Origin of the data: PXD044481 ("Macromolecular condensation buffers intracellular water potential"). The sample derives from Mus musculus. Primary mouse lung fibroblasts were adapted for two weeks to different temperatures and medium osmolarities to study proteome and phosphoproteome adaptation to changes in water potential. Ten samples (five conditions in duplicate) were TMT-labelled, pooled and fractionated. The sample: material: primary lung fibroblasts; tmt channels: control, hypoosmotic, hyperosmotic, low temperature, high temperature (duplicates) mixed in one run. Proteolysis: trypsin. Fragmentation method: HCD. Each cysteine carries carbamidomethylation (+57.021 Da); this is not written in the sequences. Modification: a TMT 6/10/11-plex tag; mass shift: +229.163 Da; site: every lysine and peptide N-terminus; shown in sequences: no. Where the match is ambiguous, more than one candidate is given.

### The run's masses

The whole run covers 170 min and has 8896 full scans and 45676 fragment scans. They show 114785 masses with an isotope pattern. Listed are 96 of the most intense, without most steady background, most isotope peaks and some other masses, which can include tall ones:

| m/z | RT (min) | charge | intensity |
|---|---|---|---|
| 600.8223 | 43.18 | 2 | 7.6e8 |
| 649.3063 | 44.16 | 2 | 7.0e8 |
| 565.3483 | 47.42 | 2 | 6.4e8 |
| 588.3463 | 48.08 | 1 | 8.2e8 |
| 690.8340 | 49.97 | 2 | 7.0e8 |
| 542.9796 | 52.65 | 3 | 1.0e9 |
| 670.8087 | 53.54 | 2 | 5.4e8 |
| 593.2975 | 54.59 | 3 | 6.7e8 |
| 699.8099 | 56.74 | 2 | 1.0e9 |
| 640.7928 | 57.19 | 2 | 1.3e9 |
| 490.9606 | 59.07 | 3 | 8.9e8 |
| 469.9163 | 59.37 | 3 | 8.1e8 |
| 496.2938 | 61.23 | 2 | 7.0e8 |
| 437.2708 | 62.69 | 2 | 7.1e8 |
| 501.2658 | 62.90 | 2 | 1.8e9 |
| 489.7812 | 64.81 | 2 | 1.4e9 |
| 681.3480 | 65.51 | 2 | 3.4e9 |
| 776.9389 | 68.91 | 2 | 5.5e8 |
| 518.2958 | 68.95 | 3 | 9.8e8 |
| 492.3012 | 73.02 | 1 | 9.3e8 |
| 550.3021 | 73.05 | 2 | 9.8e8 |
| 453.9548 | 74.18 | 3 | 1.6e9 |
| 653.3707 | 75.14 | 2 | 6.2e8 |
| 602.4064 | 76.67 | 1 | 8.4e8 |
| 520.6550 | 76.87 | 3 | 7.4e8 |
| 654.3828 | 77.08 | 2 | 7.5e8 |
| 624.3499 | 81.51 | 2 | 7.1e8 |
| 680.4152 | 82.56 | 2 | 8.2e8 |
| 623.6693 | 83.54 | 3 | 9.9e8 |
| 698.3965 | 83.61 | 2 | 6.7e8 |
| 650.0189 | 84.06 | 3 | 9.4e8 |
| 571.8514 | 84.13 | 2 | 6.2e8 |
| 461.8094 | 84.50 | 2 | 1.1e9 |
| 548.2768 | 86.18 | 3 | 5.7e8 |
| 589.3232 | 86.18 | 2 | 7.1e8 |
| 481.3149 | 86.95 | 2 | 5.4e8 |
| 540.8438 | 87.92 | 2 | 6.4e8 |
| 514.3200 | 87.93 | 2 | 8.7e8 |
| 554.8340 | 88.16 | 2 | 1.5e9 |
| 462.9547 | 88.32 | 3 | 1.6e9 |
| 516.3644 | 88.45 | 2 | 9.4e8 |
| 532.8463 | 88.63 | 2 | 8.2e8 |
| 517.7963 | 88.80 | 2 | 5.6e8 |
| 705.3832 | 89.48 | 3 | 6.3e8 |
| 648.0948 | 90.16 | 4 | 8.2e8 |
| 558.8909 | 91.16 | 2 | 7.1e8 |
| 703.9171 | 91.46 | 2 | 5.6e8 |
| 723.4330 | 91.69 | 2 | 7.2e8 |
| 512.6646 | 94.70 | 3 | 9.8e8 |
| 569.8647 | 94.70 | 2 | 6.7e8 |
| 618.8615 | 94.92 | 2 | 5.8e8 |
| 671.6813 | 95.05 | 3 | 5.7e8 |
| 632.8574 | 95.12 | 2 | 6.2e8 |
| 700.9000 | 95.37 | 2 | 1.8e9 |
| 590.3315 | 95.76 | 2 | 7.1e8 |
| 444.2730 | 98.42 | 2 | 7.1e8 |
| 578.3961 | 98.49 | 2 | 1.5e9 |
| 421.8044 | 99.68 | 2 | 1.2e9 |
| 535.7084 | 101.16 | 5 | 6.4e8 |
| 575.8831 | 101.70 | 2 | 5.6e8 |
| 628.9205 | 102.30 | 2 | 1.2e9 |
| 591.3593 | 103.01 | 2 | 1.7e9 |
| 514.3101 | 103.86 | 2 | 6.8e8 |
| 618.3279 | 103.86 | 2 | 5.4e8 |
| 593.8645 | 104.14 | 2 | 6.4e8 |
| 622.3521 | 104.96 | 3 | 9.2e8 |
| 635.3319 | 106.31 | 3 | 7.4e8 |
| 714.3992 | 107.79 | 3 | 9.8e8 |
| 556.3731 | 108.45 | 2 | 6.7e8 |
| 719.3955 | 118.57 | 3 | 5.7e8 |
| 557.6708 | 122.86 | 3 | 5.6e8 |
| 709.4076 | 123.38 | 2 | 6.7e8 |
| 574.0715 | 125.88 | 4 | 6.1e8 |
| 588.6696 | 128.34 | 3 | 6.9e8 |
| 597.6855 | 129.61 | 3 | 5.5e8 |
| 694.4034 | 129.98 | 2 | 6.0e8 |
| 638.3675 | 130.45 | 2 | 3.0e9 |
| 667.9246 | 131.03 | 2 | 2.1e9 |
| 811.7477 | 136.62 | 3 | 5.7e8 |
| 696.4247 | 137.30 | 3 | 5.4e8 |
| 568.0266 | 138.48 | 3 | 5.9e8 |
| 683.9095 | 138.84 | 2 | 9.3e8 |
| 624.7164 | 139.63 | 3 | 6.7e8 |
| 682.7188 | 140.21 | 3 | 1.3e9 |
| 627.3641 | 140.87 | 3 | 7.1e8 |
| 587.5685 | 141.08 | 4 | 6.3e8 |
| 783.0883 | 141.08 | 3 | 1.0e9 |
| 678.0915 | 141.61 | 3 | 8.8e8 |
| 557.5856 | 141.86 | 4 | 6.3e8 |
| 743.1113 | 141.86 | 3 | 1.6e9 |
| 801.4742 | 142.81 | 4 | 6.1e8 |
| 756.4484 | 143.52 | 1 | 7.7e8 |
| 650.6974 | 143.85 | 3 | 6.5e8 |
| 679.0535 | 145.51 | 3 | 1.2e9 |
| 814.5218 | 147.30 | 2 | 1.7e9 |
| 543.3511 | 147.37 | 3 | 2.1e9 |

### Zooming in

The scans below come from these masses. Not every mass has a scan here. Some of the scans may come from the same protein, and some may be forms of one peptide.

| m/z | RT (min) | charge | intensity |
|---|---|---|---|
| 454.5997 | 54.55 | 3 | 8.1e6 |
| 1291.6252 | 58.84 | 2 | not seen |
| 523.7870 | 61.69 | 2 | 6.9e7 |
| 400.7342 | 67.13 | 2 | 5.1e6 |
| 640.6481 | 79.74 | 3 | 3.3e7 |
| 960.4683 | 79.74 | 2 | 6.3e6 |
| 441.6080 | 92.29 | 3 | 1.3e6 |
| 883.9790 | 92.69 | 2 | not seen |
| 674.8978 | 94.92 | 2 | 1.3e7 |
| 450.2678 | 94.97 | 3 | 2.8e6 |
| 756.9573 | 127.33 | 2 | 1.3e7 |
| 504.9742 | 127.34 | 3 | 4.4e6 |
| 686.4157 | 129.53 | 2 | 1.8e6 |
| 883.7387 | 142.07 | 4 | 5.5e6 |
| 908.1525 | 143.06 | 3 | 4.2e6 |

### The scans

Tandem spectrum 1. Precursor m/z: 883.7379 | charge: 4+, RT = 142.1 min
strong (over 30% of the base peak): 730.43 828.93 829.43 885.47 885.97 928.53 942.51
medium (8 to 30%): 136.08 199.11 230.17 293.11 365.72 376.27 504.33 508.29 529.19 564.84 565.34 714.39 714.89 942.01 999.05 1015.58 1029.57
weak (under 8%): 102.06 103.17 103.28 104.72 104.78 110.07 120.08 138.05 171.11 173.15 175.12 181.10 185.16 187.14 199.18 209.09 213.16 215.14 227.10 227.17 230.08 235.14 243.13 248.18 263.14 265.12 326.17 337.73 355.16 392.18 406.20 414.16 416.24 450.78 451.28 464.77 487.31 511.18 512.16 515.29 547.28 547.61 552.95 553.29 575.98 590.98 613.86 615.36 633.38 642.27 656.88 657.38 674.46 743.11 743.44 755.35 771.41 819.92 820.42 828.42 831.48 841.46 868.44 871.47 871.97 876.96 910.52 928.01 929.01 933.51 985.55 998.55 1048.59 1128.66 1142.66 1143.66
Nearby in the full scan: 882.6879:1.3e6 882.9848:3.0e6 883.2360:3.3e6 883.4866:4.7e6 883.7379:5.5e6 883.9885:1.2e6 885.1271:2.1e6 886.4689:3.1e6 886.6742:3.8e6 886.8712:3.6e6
Matched peaks:
  376.27 y1 +K
  504.33 y2 +Q
  633.38 y3 +E
  730.43 y4 +P
  365.72 y4^2
  831.48 y5 +T
  416.24 y5^2
  928.53 y6 +P
  464.77 y6^2
  1029.57 y7 +T
  515.29 y7^2
  1142.66 y8 +L
  674.46 b2 +SK
  337.73 b2^2
  450.78 b4^2 +PE
  1015.58 b5 +D
  508.29 b5^2
  1128.66 b6 +L
  564.84 b6^2
  656.88 b8^2 +PS
  714.39 b9^2 +D
  771.41 b10^2 +N
  828.93 b11^2 +D
  885.47 b12^2 +I
  942.01 b13^2 +L
  998.55 b14^2 +I
  487.31 y2-17
  615.36 y3-18
  910.52 y6-18
  985.55 y15-18^2
  819.92 b11-18^2
  820.42 b11-17^2
  171.11 int(TP-28)
  181.10 int(TP-18)
  185.16 int(IV-28)
  187.14 int(LT-28)
  199.11 int(TP)
  199.18 int(IL-28)
  209.09 int(PE-18)
  213.16 int(IV)
  215.14 int(LT)
  227.10 int(PE)
  227.17 int(IL)
  230.08 int(DN)
  235.14 int(VY-28)
  243.13 int(EL)
  263.14 int(VY)
  265.12 int(YE-28)
  293.11 int(YE)
  326.17 int(DLP)
  355.16 int(PEQ)
  392.18 int(VYE)
  406.20 int(YEL)
  414.16 int(PSDN)
  529.19 int(PSDND)
  642.27 int(PSDNDI)
  102.06 imm E
  136.08 imm Y
  230.17 cleaved tag
  451.28 b4^2 isotope
  565.34 b6^2 isotope
  657.38 b8^2 isotope
  714.89 b9^2 isotope
  829.43 b11^2 isotope
  885.97 b12^2 isotope
  942.51 b13^2 isotope
  999.05 b14^2 isotope
  1143.66 y8 isotope
First choice: SKPEDLPSDNDILIVYELTPTPEQK at M+3
Estimated confidence: 99%
Protein: E3 SUMO-protein ligase RanBP2 (Ranbp2, Q9ERU9)

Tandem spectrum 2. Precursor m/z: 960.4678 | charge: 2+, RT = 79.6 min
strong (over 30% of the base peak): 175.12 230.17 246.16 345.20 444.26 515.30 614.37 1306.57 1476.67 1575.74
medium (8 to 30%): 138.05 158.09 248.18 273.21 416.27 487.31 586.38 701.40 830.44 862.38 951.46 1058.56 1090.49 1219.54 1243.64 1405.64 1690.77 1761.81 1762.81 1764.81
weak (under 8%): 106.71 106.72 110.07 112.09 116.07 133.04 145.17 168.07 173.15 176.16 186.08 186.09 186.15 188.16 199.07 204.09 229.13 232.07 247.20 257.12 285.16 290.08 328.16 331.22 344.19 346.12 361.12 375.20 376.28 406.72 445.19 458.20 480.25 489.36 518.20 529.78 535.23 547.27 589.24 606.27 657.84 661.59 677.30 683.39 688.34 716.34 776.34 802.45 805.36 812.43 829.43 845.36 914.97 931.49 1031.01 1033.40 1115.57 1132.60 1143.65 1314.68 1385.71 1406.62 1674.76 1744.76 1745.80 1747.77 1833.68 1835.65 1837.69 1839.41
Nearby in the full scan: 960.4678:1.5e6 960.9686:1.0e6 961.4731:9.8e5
Matched peaks:
  175.12 y1 +R
  246.16 y2 +A
  375.20 y3 +E
  535.23 y4 +C
  606.27 y5 +A
  677.30 y6 +A
  805.36 y7 +Q
  862.38 y8 +G
  1090.49 y10 +EV
  1219.54 y11 +E
  1306.57 y12 +S
  1405.64 y13 +V
  1476.67 y14 +A
  1575.74 y15 +V
  345.20 b1 +D
  444.26 b2 +V
  515.30 b3 +A
  614.37 b4 +V
  701.40 b5 +S
  830.44 b6 +E
  1058.56 b8 +EV
  1115.57 b9 +G
  1243.64 b10 +Q
  1314.68 b11 +A
  1385.71 b12 +A
  158.09 y1-17
  229.13 y2-17
  518.20 y4-17
  589.24 y5-17
  845.36 y8-17
  683.39 b5-18
  812.43 b6-18
  416.27 a2
  487.31 a3
  586.38 a4
  802.45 a6
  951.46 prec-18^2
  186.09 int(GQ)
  232.07 int(AC)
  257.12 int(GQA)
  285.16 int(VGQ)
  290.08 int(CE)
  328.16 int(GQAA)
  346.12 int(SEE)
  361.12 int(ACE)
  445.19 int(VSEE)
  112.09 imm R-17
  133.04 imm C(cam)
  230.17 cleaved tag
First choice: DVAVSEEVGQAACEAR
Estimated confidence: 99%
Protein: Filamin-binding LIM protein 1 (Fblim1, Q71FD7)

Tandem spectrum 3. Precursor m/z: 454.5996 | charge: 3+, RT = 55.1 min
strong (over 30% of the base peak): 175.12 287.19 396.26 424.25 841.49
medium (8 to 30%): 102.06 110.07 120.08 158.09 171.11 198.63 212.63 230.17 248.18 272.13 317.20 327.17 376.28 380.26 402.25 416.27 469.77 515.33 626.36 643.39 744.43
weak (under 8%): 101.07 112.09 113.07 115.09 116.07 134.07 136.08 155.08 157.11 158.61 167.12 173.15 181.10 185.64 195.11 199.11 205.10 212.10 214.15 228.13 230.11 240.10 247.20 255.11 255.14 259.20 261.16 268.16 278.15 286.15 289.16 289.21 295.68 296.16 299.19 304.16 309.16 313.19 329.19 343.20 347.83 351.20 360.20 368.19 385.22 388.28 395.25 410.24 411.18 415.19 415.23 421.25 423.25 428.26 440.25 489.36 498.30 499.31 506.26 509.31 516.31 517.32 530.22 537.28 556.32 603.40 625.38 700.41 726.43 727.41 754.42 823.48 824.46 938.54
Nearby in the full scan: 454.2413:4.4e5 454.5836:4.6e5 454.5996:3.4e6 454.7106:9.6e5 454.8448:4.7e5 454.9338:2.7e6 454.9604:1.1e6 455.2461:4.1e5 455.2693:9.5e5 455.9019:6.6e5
Matched peaks:
  175.12 y1 +R
  289.16 y2 +N
  402.25 y3 +L
  515.33 y4 +I
  643.39 y5 +Q
  744.43 y6 +T
  841.49 y7 +P
  421.25 y7^2
  938.54 y8 +P
  469.77 y8^2
  287.19 b1 +G
  424.25 b2 +H
  212.63 b2^2
  261.16 b3^2 +P
  360.20 b5^2 +PT
  157.11 y1-18
  158.09 y1-17
  272.13 y2-17
  385.22 y3-17
  498.30 y4-17
  626.36 y5-17
  726.43 y6-18
  727.41 y6-17
  823.48 y7-18
  824.46 y7-17
  351.20 b5-18^2
  415.23 b6-18^2
  259.20 a1
  396.26 a2
  167.12 int(PP-28)
  171.11 int(PT-28)
  181.10 int(PT-18)
  195.11 int(PP)
  199.11 int(PT)
  212.10 int(TQ-18)
  228.13 int(LN)
  230.11 int(TQ)
  278.15 int(PPT-18)
  296.16 int(PPT)
  309.16 int(PTQ-18)
  327.17 int(PTQ)
  343.20 int(TQI)
  440.25 int(PTQI)
  101.07 imm Q
  110.07 imm H
  112.09 imm R-17
  230.17 cleaved tag
First choice: GHPPTQILNR
Estimated confidence: 99%
Protein: OTU domain-containing protein 4 (Otud4, B2RRE7)

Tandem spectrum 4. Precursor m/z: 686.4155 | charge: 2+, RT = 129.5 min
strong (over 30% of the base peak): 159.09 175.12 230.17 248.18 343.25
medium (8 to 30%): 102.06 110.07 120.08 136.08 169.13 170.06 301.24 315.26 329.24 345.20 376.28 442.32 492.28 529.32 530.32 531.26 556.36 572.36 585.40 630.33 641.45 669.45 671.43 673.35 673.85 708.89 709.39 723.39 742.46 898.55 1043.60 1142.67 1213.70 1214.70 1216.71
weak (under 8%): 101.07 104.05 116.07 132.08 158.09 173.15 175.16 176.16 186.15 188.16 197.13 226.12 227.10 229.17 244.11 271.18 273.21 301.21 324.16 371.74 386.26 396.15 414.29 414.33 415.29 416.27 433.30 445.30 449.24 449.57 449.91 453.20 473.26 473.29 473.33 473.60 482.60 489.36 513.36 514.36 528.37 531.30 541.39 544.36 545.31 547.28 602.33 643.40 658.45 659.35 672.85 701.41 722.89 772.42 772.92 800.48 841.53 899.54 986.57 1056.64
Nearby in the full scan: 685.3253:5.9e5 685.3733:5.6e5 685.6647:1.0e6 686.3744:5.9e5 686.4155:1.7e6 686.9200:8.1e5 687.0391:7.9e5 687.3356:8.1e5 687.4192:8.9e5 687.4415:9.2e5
Matched peaks:
  175.12 y1 +R
  531.30 y4 +GWI
  701.41 y6 +AV
  800.48 y7 +V
  899.54 y8 +V
  986.57 y9 +S
  1043.60 y10 +G
  329.24 b1 +V
  386.26 b2 +G
  473.29 b3 +S
  572.36 b4 +V
  671.43 b5 +V
  742.46 b6 +A
  841.53 b7 +V
  898.55 b8 +G
  158.09 y1-17
  271.18 y2-17
  301.24 a1
  445.30 a3
  544.36 a4
  159.09 imm W
  230.17 cleaved tag
First choice: VGSVVAVGWIR
Estimated confidence: 99%
Protein: Sodium-dependent phosphate transporter 2 (Slc20a2, Q80UP8)

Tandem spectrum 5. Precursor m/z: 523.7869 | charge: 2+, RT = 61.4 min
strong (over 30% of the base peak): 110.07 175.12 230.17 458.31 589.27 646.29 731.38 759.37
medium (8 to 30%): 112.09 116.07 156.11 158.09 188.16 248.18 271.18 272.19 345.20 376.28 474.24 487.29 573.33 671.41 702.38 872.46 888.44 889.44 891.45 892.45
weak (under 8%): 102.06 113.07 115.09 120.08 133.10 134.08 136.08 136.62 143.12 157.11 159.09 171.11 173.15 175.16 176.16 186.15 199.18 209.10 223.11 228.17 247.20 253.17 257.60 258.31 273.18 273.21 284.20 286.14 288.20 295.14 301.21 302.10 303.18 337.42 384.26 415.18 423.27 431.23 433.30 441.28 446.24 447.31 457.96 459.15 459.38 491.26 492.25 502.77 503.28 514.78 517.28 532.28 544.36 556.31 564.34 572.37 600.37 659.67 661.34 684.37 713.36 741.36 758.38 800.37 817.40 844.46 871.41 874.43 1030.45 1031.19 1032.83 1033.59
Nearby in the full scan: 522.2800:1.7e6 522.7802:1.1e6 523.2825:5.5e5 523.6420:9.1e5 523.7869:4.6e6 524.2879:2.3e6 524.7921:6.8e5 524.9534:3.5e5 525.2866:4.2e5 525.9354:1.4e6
Matched peaks:
  175.12 y1 +R
  288.20 y2 +L
  458.31 y4 +GL
  573.33 y5 +D
  702.38 y6 +E
  345.20 b1 +D
  474.24 b2 +E
  589.27 b3 +D
  646.29 b4 +G
  759.37 b5 +L
  872.46 b6 +L
  157.11 y1-18
  158.09 y1-17
  271.18 y2-17
  384.26 y3-17
  441.28 y4-17
  556.31 y5-17
  684.37 y6-18
  741.36 b5-18
  446.24 a2
  731.38 a5
  844.46 a6
  514.78 prec-18^2
  143.12 int(GL-28)
  171.11 int(GL)
  284.20 int(GLL)
  286.14 int(DGL)
  302.10 int(EDG)
  415.18 int(EDGL)
  102.06 imm E
  112.09 imm R-17
  230.17 cleaved tag
First choice: DEDGLLR
Estimated confidence: 99%
Protein: Citramalyl-CoA lyase, mitochondrial (Clybl, Q8R4N0)

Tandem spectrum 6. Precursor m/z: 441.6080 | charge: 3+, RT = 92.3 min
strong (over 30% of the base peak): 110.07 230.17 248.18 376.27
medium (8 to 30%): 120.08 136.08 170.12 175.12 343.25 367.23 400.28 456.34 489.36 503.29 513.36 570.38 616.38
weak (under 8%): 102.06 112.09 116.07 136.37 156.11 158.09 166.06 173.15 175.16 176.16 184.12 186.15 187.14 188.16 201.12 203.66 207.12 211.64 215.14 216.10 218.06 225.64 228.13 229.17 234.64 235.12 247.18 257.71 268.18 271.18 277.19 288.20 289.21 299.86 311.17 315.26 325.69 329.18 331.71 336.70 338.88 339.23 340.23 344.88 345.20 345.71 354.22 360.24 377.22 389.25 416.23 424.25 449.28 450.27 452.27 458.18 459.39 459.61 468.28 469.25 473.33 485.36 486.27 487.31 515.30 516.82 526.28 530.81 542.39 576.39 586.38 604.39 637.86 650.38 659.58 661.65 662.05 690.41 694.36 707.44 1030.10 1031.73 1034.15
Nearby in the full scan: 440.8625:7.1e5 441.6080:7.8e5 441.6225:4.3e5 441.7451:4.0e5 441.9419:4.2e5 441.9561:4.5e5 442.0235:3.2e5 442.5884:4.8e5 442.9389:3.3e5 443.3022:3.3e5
Matched peaks:
  175.12 y1 +R
  288.20 y2 +L
  389.25 y3 +T
  503.29 y4 +N
  616.38 y5 +L
  377.22 y6^2 +H
  343.25 b1 +I
  456.34 b2 +L
  570.38 b3 +N
  707.44 b4 +H
  354.22 b4^2
  158.09 y1-17
  271.18 y2-17
  486.27 y4-17
  690.41 b4-17
  345.71 b4-17^2
  315.26 a1
  542.39 a3
  311.17 int(LNT-18)
  329.18 int(LNT)
  110.07 imm H
  112.09 imm R-17
  230.17 cleaved tag
First choice: ILNHLNTLR
Estimated confidence: 99%
Protein: Tripartite motif-containing protein 26 (Trim26, Q99PN3)

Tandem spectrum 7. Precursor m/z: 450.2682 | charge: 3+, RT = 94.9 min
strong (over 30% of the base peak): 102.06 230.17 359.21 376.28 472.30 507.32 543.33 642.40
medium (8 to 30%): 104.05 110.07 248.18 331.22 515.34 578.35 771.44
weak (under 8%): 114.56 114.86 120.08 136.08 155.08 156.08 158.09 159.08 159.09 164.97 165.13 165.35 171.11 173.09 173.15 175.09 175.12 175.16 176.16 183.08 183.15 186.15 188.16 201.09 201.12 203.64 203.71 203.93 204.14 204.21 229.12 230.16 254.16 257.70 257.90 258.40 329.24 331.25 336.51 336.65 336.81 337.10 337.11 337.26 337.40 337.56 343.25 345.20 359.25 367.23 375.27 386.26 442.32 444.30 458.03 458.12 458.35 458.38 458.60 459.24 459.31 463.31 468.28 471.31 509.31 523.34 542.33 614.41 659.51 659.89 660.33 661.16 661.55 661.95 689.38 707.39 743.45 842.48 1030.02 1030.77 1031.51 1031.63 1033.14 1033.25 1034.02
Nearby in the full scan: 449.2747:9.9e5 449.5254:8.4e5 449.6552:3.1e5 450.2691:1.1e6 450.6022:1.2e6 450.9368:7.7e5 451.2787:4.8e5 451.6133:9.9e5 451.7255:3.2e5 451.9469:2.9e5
Matched peaks:
  376.28 y1 +K
  507.32 y2 +M
  254.16 y2^2
  578.35 y3 +A
  707.39 y4 +E
  359.21 b1 +E
  472.30 b2 +L
  543.33 b3 +A
  642.40 b4 +V
  771.44 b5 +E
  842.48 b6 +A
  359.25 y1-17
  689.38 y4-18
  345.20 y4-18^2
  331.22 a1
  444.30 a2
  515.34 a3
  614.41 a4
  743.45 a5
  171.11 int(AV)
  173.09 int(EA-28)
  183.08 int(EA-18)
  201.09 int(EA)
  201.12 int(VE-28)
  229.12 int(VE)
  102.06 imm E
  104.05 imm M
  230.17 cleaved tag
First choice: ELAVEAMK
Estimated confidence: 99%
Protein: Filamin-binding LIM protein 1 (Fblim1, Q71FD7)

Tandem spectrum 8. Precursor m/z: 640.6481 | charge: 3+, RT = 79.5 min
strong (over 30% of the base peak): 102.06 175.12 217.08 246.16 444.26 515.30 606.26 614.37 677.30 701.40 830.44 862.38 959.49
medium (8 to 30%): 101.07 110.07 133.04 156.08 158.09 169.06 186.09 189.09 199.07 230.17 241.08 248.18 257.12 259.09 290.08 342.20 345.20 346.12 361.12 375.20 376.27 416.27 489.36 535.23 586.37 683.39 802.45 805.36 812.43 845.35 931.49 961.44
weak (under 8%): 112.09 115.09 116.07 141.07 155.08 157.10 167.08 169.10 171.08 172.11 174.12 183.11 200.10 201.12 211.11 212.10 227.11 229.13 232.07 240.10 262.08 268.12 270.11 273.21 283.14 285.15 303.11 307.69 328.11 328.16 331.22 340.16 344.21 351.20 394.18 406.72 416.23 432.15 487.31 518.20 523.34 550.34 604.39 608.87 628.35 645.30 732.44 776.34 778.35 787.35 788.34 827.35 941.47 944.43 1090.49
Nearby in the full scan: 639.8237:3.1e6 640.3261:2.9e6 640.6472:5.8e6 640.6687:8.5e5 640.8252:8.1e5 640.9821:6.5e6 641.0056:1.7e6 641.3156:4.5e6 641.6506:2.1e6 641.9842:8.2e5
Same neutral mass as scan 2, at another charge and at about the same time. Shared peaks include scan 2's y2, y3, y4, y5, y6, y7, y8 and y10.
Matched peaks:
  175.12 y1 +R
  246.16 y2 +A
  375.20 y3 +E
  535.23 y4 +C
  268.12 y4^2
  606.26 y5 +A
  677.30 y6 +A
  805.36 y7 +Q
  862.38 y8 +G
  961.44 y9 +V
  1090.49 y10 +E
  345.20 b1 +D
  444.26 b2 +V
  515.30 b3 +A
  614.37 b4 +V
  701.40 b5 +S
  830.44 b6 +E
  959.49 b7 +E
  158.09 y1-17
  229.13 y2-17
  518.20 y4-17
  787.35 y7-18
  788.34 y7-17
  394.18 y7-18^2
  845.35 y8-17
  944.43 y9-17
  683.39 b5-18
  812.43 b6-18
  941.47 b7-18
  416.27 a2
  487.31 a3
  586.37 a4
  802.45 a6
  931.49 a7
  157.10 int(VG)
  172.11 int(QA-28)
  186.09 int(GQ)
  189.09 int(SE-28)
  199.07 int(SE-18)
  200.10 int(QA)
  217.08 int(SE)
  232.07 int(AC)
  241.08 int(EE-18)
  257.12 int(GQA)
  259.09 int(EE)
  262.08 int(CE-28)
  285.15 int(VGQ)
  290.08 int(CE)
  303.11 int(AAC)
  328.11 int(SEE-18)
  328.16 int(GQAA)
  346.12 int(SEE)
  361.12 int(ACE)
  432.15 int(AACE)
  101.07 imm Q
  102.06 imm E
  112.09 imm R-17
  133.04 imm C(cam)
  230.17 cleaved tag
First choice: DVAVSEEVGQAACEAR
Estimated confidence: 99%
Protein: Filamin-binding LIM protein 1 (Fblim1, Q71FD7)

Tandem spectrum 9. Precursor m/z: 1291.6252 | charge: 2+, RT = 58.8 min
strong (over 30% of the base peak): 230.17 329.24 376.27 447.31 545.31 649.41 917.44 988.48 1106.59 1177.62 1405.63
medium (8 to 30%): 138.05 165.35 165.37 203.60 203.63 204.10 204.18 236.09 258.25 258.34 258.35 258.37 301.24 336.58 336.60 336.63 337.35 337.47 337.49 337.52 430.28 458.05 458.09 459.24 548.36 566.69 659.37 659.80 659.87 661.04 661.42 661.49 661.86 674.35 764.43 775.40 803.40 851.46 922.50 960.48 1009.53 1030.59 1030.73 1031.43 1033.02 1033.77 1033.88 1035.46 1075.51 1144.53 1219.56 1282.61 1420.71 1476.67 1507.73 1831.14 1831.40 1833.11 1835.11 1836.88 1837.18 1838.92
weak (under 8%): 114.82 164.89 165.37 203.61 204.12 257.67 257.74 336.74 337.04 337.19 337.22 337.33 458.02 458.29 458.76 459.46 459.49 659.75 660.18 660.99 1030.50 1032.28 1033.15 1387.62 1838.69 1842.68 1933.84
Matched peaks:
  376.27 y1 +K
  447.31 y2 +A
  548.36 y3 +T
  649.41 y4 +T
  764.43 y5 +D
  851.46 y6 +S
  922.50 y7 +A
  1009.53 y8 +S
  1106.59 y9 +P
  1177.62 y10 +A
  1420.71 y13 +GAD
  1507.73 y14 +S
  329.24 b1 +V
  430.28 b2 +T
  545.31 b3 +D
  674.35 b4 +E
  803.40 b5 +E
  917.44 b6 +N
  988.48 b7 +A
  1075.51 b8 +S
  1219.56 b10 +SG
  1405.63 b12 +AD
  1476.67 b13 +A
  1933.84 b18
  1144.53 b9-18
  1387.62 b12-18
  301.24 a1
  775.40 a5
  960.48 a7
  1282.61 prec-18^2
  230.17 cleaved tag
First choice: VTDEENASSGADAPSASDTTAK
Estimated confidence: 99%
Protein: E3 SUMO-protein ligase RanBP2 (Ranbp2, Q9ERU9)

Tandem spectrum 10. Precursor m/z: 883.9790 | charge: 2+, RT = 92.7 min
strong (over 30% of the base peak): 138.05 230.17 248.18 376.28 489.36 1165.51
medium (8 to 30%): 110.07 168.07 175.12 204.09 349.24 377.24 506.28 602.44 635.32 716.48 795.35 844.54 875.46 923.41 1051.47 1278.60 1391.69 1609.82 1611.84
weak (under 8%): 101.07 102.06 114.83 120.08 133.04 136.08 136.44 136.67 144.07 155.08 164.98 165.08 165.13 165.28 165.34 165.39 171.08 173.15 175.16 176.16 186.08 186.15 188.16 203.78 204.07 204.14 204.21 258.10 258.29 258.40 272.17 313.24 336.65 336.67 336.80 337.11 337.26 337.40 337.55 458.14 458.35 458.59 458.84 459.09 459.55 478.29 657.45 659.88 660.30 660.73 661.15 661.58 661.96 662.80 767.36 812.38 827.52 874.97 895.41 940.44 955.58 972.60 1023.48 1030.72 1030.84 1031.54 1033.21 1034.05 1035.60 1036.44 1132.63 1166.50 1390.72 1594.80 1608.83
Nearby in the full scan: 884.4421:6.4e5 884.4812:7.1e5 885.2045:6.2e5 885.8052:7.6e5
Matched peaks:
  376.28 y1 +K
  489.36 y2 +I
  602.44 y3 +I
  716.48 y4 +N
  844.54 y5 +Q
  972.60 y6 +Q
  1132.63 y7 +C
  1390.72 y9 +EE
  377.24 b1 +F
  506.28 b2 +E
  635.32 b3 +E
  795.35 b4 +C
  923.41 b5 +Q
  1051.47 b6 +Q
  1165.51 b7 +N
  1278.60 b8 +I
  1391.69 b9 +I
  827.52 y5-17
  955.58 y6-17
  349.24 a1
  478.29 a2
  767.36 a4
  895.41 a5
  1023.48 a6
  874.97 prec-18^2
  875.46 prec-17^2
  101.07 imm Q
  102.06 imm E
  120.08 imm F
  133.04 imm C(cam)
  230.17 cleaved tag
First choice: FEECQQNIIK
Estimated confidence: 99%
Protein: E3 SUMO-protein ligase RanBP2 (Ranbp2, Q9ERU9)

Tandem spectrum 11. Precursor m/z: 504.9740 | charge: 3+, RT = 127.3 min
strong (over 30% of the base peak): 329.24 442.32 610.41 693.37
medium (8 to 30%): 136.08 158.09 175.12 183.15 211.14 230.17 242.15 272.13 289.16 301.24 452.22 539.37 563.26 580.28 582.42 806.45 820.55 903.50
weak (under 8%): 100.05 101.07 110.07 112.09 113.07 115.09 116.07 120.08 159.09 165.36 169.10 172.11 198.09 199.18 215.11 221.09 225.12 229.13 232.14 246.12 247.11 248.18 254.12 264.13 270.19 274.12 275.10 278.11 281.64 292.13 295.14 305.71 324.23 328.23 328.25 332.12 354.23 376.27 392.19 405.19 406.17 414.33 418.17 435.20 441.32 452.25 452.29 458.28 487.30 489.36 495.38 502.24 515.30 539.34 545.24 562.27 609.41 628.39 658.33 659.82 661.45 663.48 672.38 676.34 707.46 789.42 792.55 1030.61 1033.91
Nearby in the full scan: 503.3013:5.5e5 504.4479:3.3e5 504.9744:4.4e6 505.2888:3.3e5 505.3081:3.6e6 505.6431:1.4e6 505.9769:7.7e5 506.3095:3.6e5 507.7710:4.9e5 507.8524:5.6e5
Matched peaks:
  175.12 y1 +R
  232.14 y2 +G
  289.16 y3 +G
  452.22 y4 +Y
  580.28 y5 +Q
  693.37 y6 +L
  806.45 y7 +I
  903.50 y8 +P
  452.25 y8^2
  329.24 b1 +V
  442.32 b2 +L
  539.37 b3 +P
  610.41 b4 +A
  707.46 b5 +P
  820.55 b6 +I
  158.09 y1-17
  215.11 y2-17
  272.13 y3-17
  435.20 y4-17
  563.26 y5-17
  676.34 y6-17
  789.42 y7-17
  301.24 a1
  414.33 a2
  582.42 a4
  792.55 a6
  169.10 int(PA)
  183.15 int(LP-28)
  211.14 int(LP)
  221.09 int(YG)
  242.15 int(LQ)
  264.13 int(QY-28)
  278.11 int(YGG)
  292.13 int(QY)
  324.23 int(PIL)
  406.17 int(QYGG)
  452.29 int(PILQ)
  672.38 int(PILQYG)
  101.07 imm Q
  112.09 imm R-17
  136.08 imm Y
  230.17 cleaved tag
First choice: VLPAPILQYGGR
Estimated confidence: 99%
Protein: Protein argonaute-1 (Ago1, Q8CJG1)

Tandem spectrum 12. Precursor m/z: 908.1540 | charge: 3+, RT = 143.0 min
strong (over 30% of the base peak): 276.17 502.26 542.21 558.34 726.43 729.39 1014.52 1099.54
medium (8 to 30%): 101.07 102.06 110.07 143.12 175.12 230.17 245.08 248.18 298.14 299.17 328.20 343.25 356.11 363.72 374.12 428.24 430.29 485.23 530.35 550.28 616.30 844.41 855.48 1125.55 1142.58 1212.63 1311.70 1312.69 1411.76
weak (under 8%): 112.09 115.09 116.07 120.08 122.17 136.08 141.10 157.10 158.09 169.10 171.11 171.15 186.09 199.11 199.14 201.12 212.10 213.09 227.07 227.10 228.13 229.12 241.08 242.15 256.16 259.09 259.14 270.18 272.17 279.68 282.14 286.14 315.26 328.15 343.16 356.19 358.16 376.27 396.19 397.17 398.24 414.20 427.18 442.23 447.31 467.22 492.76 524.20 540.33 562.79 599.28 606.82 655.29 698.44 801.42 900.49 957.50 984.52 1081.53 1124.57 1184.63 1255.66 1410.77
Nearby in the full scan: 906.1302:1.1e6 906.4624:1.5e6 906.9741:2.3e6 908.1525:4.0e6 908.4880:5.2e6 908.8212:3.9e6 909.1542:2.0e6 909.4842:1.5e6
Matched peaks:
  175.12 y1 +R
  276.17 y2 +T
  502.26 y4 +PE
  616.30 y5 +N
  729.39 y6 +L
  844.41 y7 +D
  957.50 y8 +L
  1014.52 y9 +G
  1142.58 y10 +Q
  1255.66 y11 +L
  1312.69 y12 +G
  1411.76 y13 +V
  343.25 b1 +L
  430.29 b2 +S
  558.34 b3 +Q
  726.43 b5 +PA
  855.48 b6 +E
  984.52 b7 +E
  1099.54 b8 +D
  1212.63 b9 +L
  1311.70 b10 +V
  1410.77 b11 +V
  158.09 y1-17
  259.14 y2-17
  485.23 y4-17
  599.28 y5-17
  356.19 y6-18^2
  414.20 y7-17^2
  1124.57 y10-18
  1125.55 y10-17
  562.79 y10-18^2
  540.33 b3-18
  1081.53 b8-18
  315.26 a1
  530.35 a3
  698.44 a5
  1184.63 a9
  141.10 int(PA-28)
  143.12 int(GL-28)
  157.10 int(VG)
  169.10 int(PA)
  171.11 int(GL)
  171.15 int(VV-28)
  186.09 int(QG)
  199.11 int(PE-28)
  199.14 int(VV)
  201.12 int(DL-28)
  212.10 int(NP)
  227.07 int(ED-18)
  227.10 int(PE)
  228.13 int(LN)
  229.12 int(DL)
  241.08 int(EE-18)
  242.15 int(LQ)
  245.08 int(ED)
  256.16 int(VVG)
  259.09 int(EE)
  270.18 int(VGL)
  286.14 int(GLD)
  298.14 int(PAE)
  299.17 int(GLQ)
  328.15 int(PET)
  343.16 int(DLN)
  356.11 int(EED-18)
  358.16 int(EDL)
  374.12 int(EED)
  398.24 int(VGLQ)
  427.18 int(PAEE)
  542.21 int(PAEED)
  655.29 int(PAEEDL)
  101.07 imm Q
  102.06 imm E
  112.09 imm R-17
  230.17 cleaved tag
First choice: LSQPAEEDLVVGLQGLDLNPETR
Estimated confidence: 99%
Protein: Protein deacetylase HDAC6 (Hdac6, Q9Z2V5)

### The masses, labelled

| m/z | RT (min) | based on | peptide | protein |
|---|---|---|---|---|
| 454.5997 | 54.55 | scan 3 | GHPPTQILNR | Otud4 |
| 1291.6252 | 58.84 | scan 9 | VTDEENASSGADAPSASDTTAK | Ranbp2 |
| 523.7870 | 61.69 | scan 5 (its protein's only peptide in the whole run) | DEDGLLR | Clybl (rests on one peptide) |
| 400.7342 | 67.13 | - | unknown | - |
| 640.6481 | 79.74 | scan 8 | DVAVSEEVGQAACEAR | Fblim1 |
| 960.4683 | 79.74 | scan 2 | DVAVSEEVGQAACEAR | Fblim1 |
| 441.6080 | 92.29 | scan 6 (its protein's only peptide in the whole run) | ILNHLNTLR | Trim26 (rests on one peptide) |
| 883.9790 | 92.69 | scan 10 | FEECQQNIIK | Ranbp2 |
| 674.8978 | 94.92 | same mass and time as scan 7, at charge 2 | ELAVEAMK | Fblim1 |
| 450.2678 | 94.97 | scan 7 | ELAVEAMK | Fblim1 |
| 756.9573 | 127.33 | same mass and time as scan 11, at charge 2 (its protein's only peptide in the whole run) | VLPAPILQYGGR | Ago1 (rests on one peptide) |
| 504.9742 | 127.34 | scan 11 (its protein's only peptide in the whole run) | VLPAPILQYGGR | Ago1 (rests on one peptide) |
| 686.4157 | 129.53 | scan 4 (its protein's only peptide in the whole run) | VGSVVAVGWIR | Slc20a2 (rests on one peptide) |
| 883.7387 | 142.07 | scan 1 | SKPEDLPSDNDILIVYELTPTPEQK at M+3 | Ranbp2 |
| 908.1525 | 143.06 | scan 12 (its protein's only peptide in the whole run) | LSQPAEEDLVVGLQGLDLNPETR | Hdac6 (rests on one peptide) |

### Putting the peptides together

- Scans 1, 9 and 10: 3 peptides of E3 SUMO-protein ligase RanBP2 (Ranbp2, Q9ERU9). These scans cover residues 2028-2049, 2458-2482 and 2866-2875 of its 3053 residues.
- Scans 2, 7 and 8: 2 peptides of Filamin-binding LIM protein 1 (Fblim1, Q71FD7). These scans cover residues 23-38 and 196-203 of its 375 residues.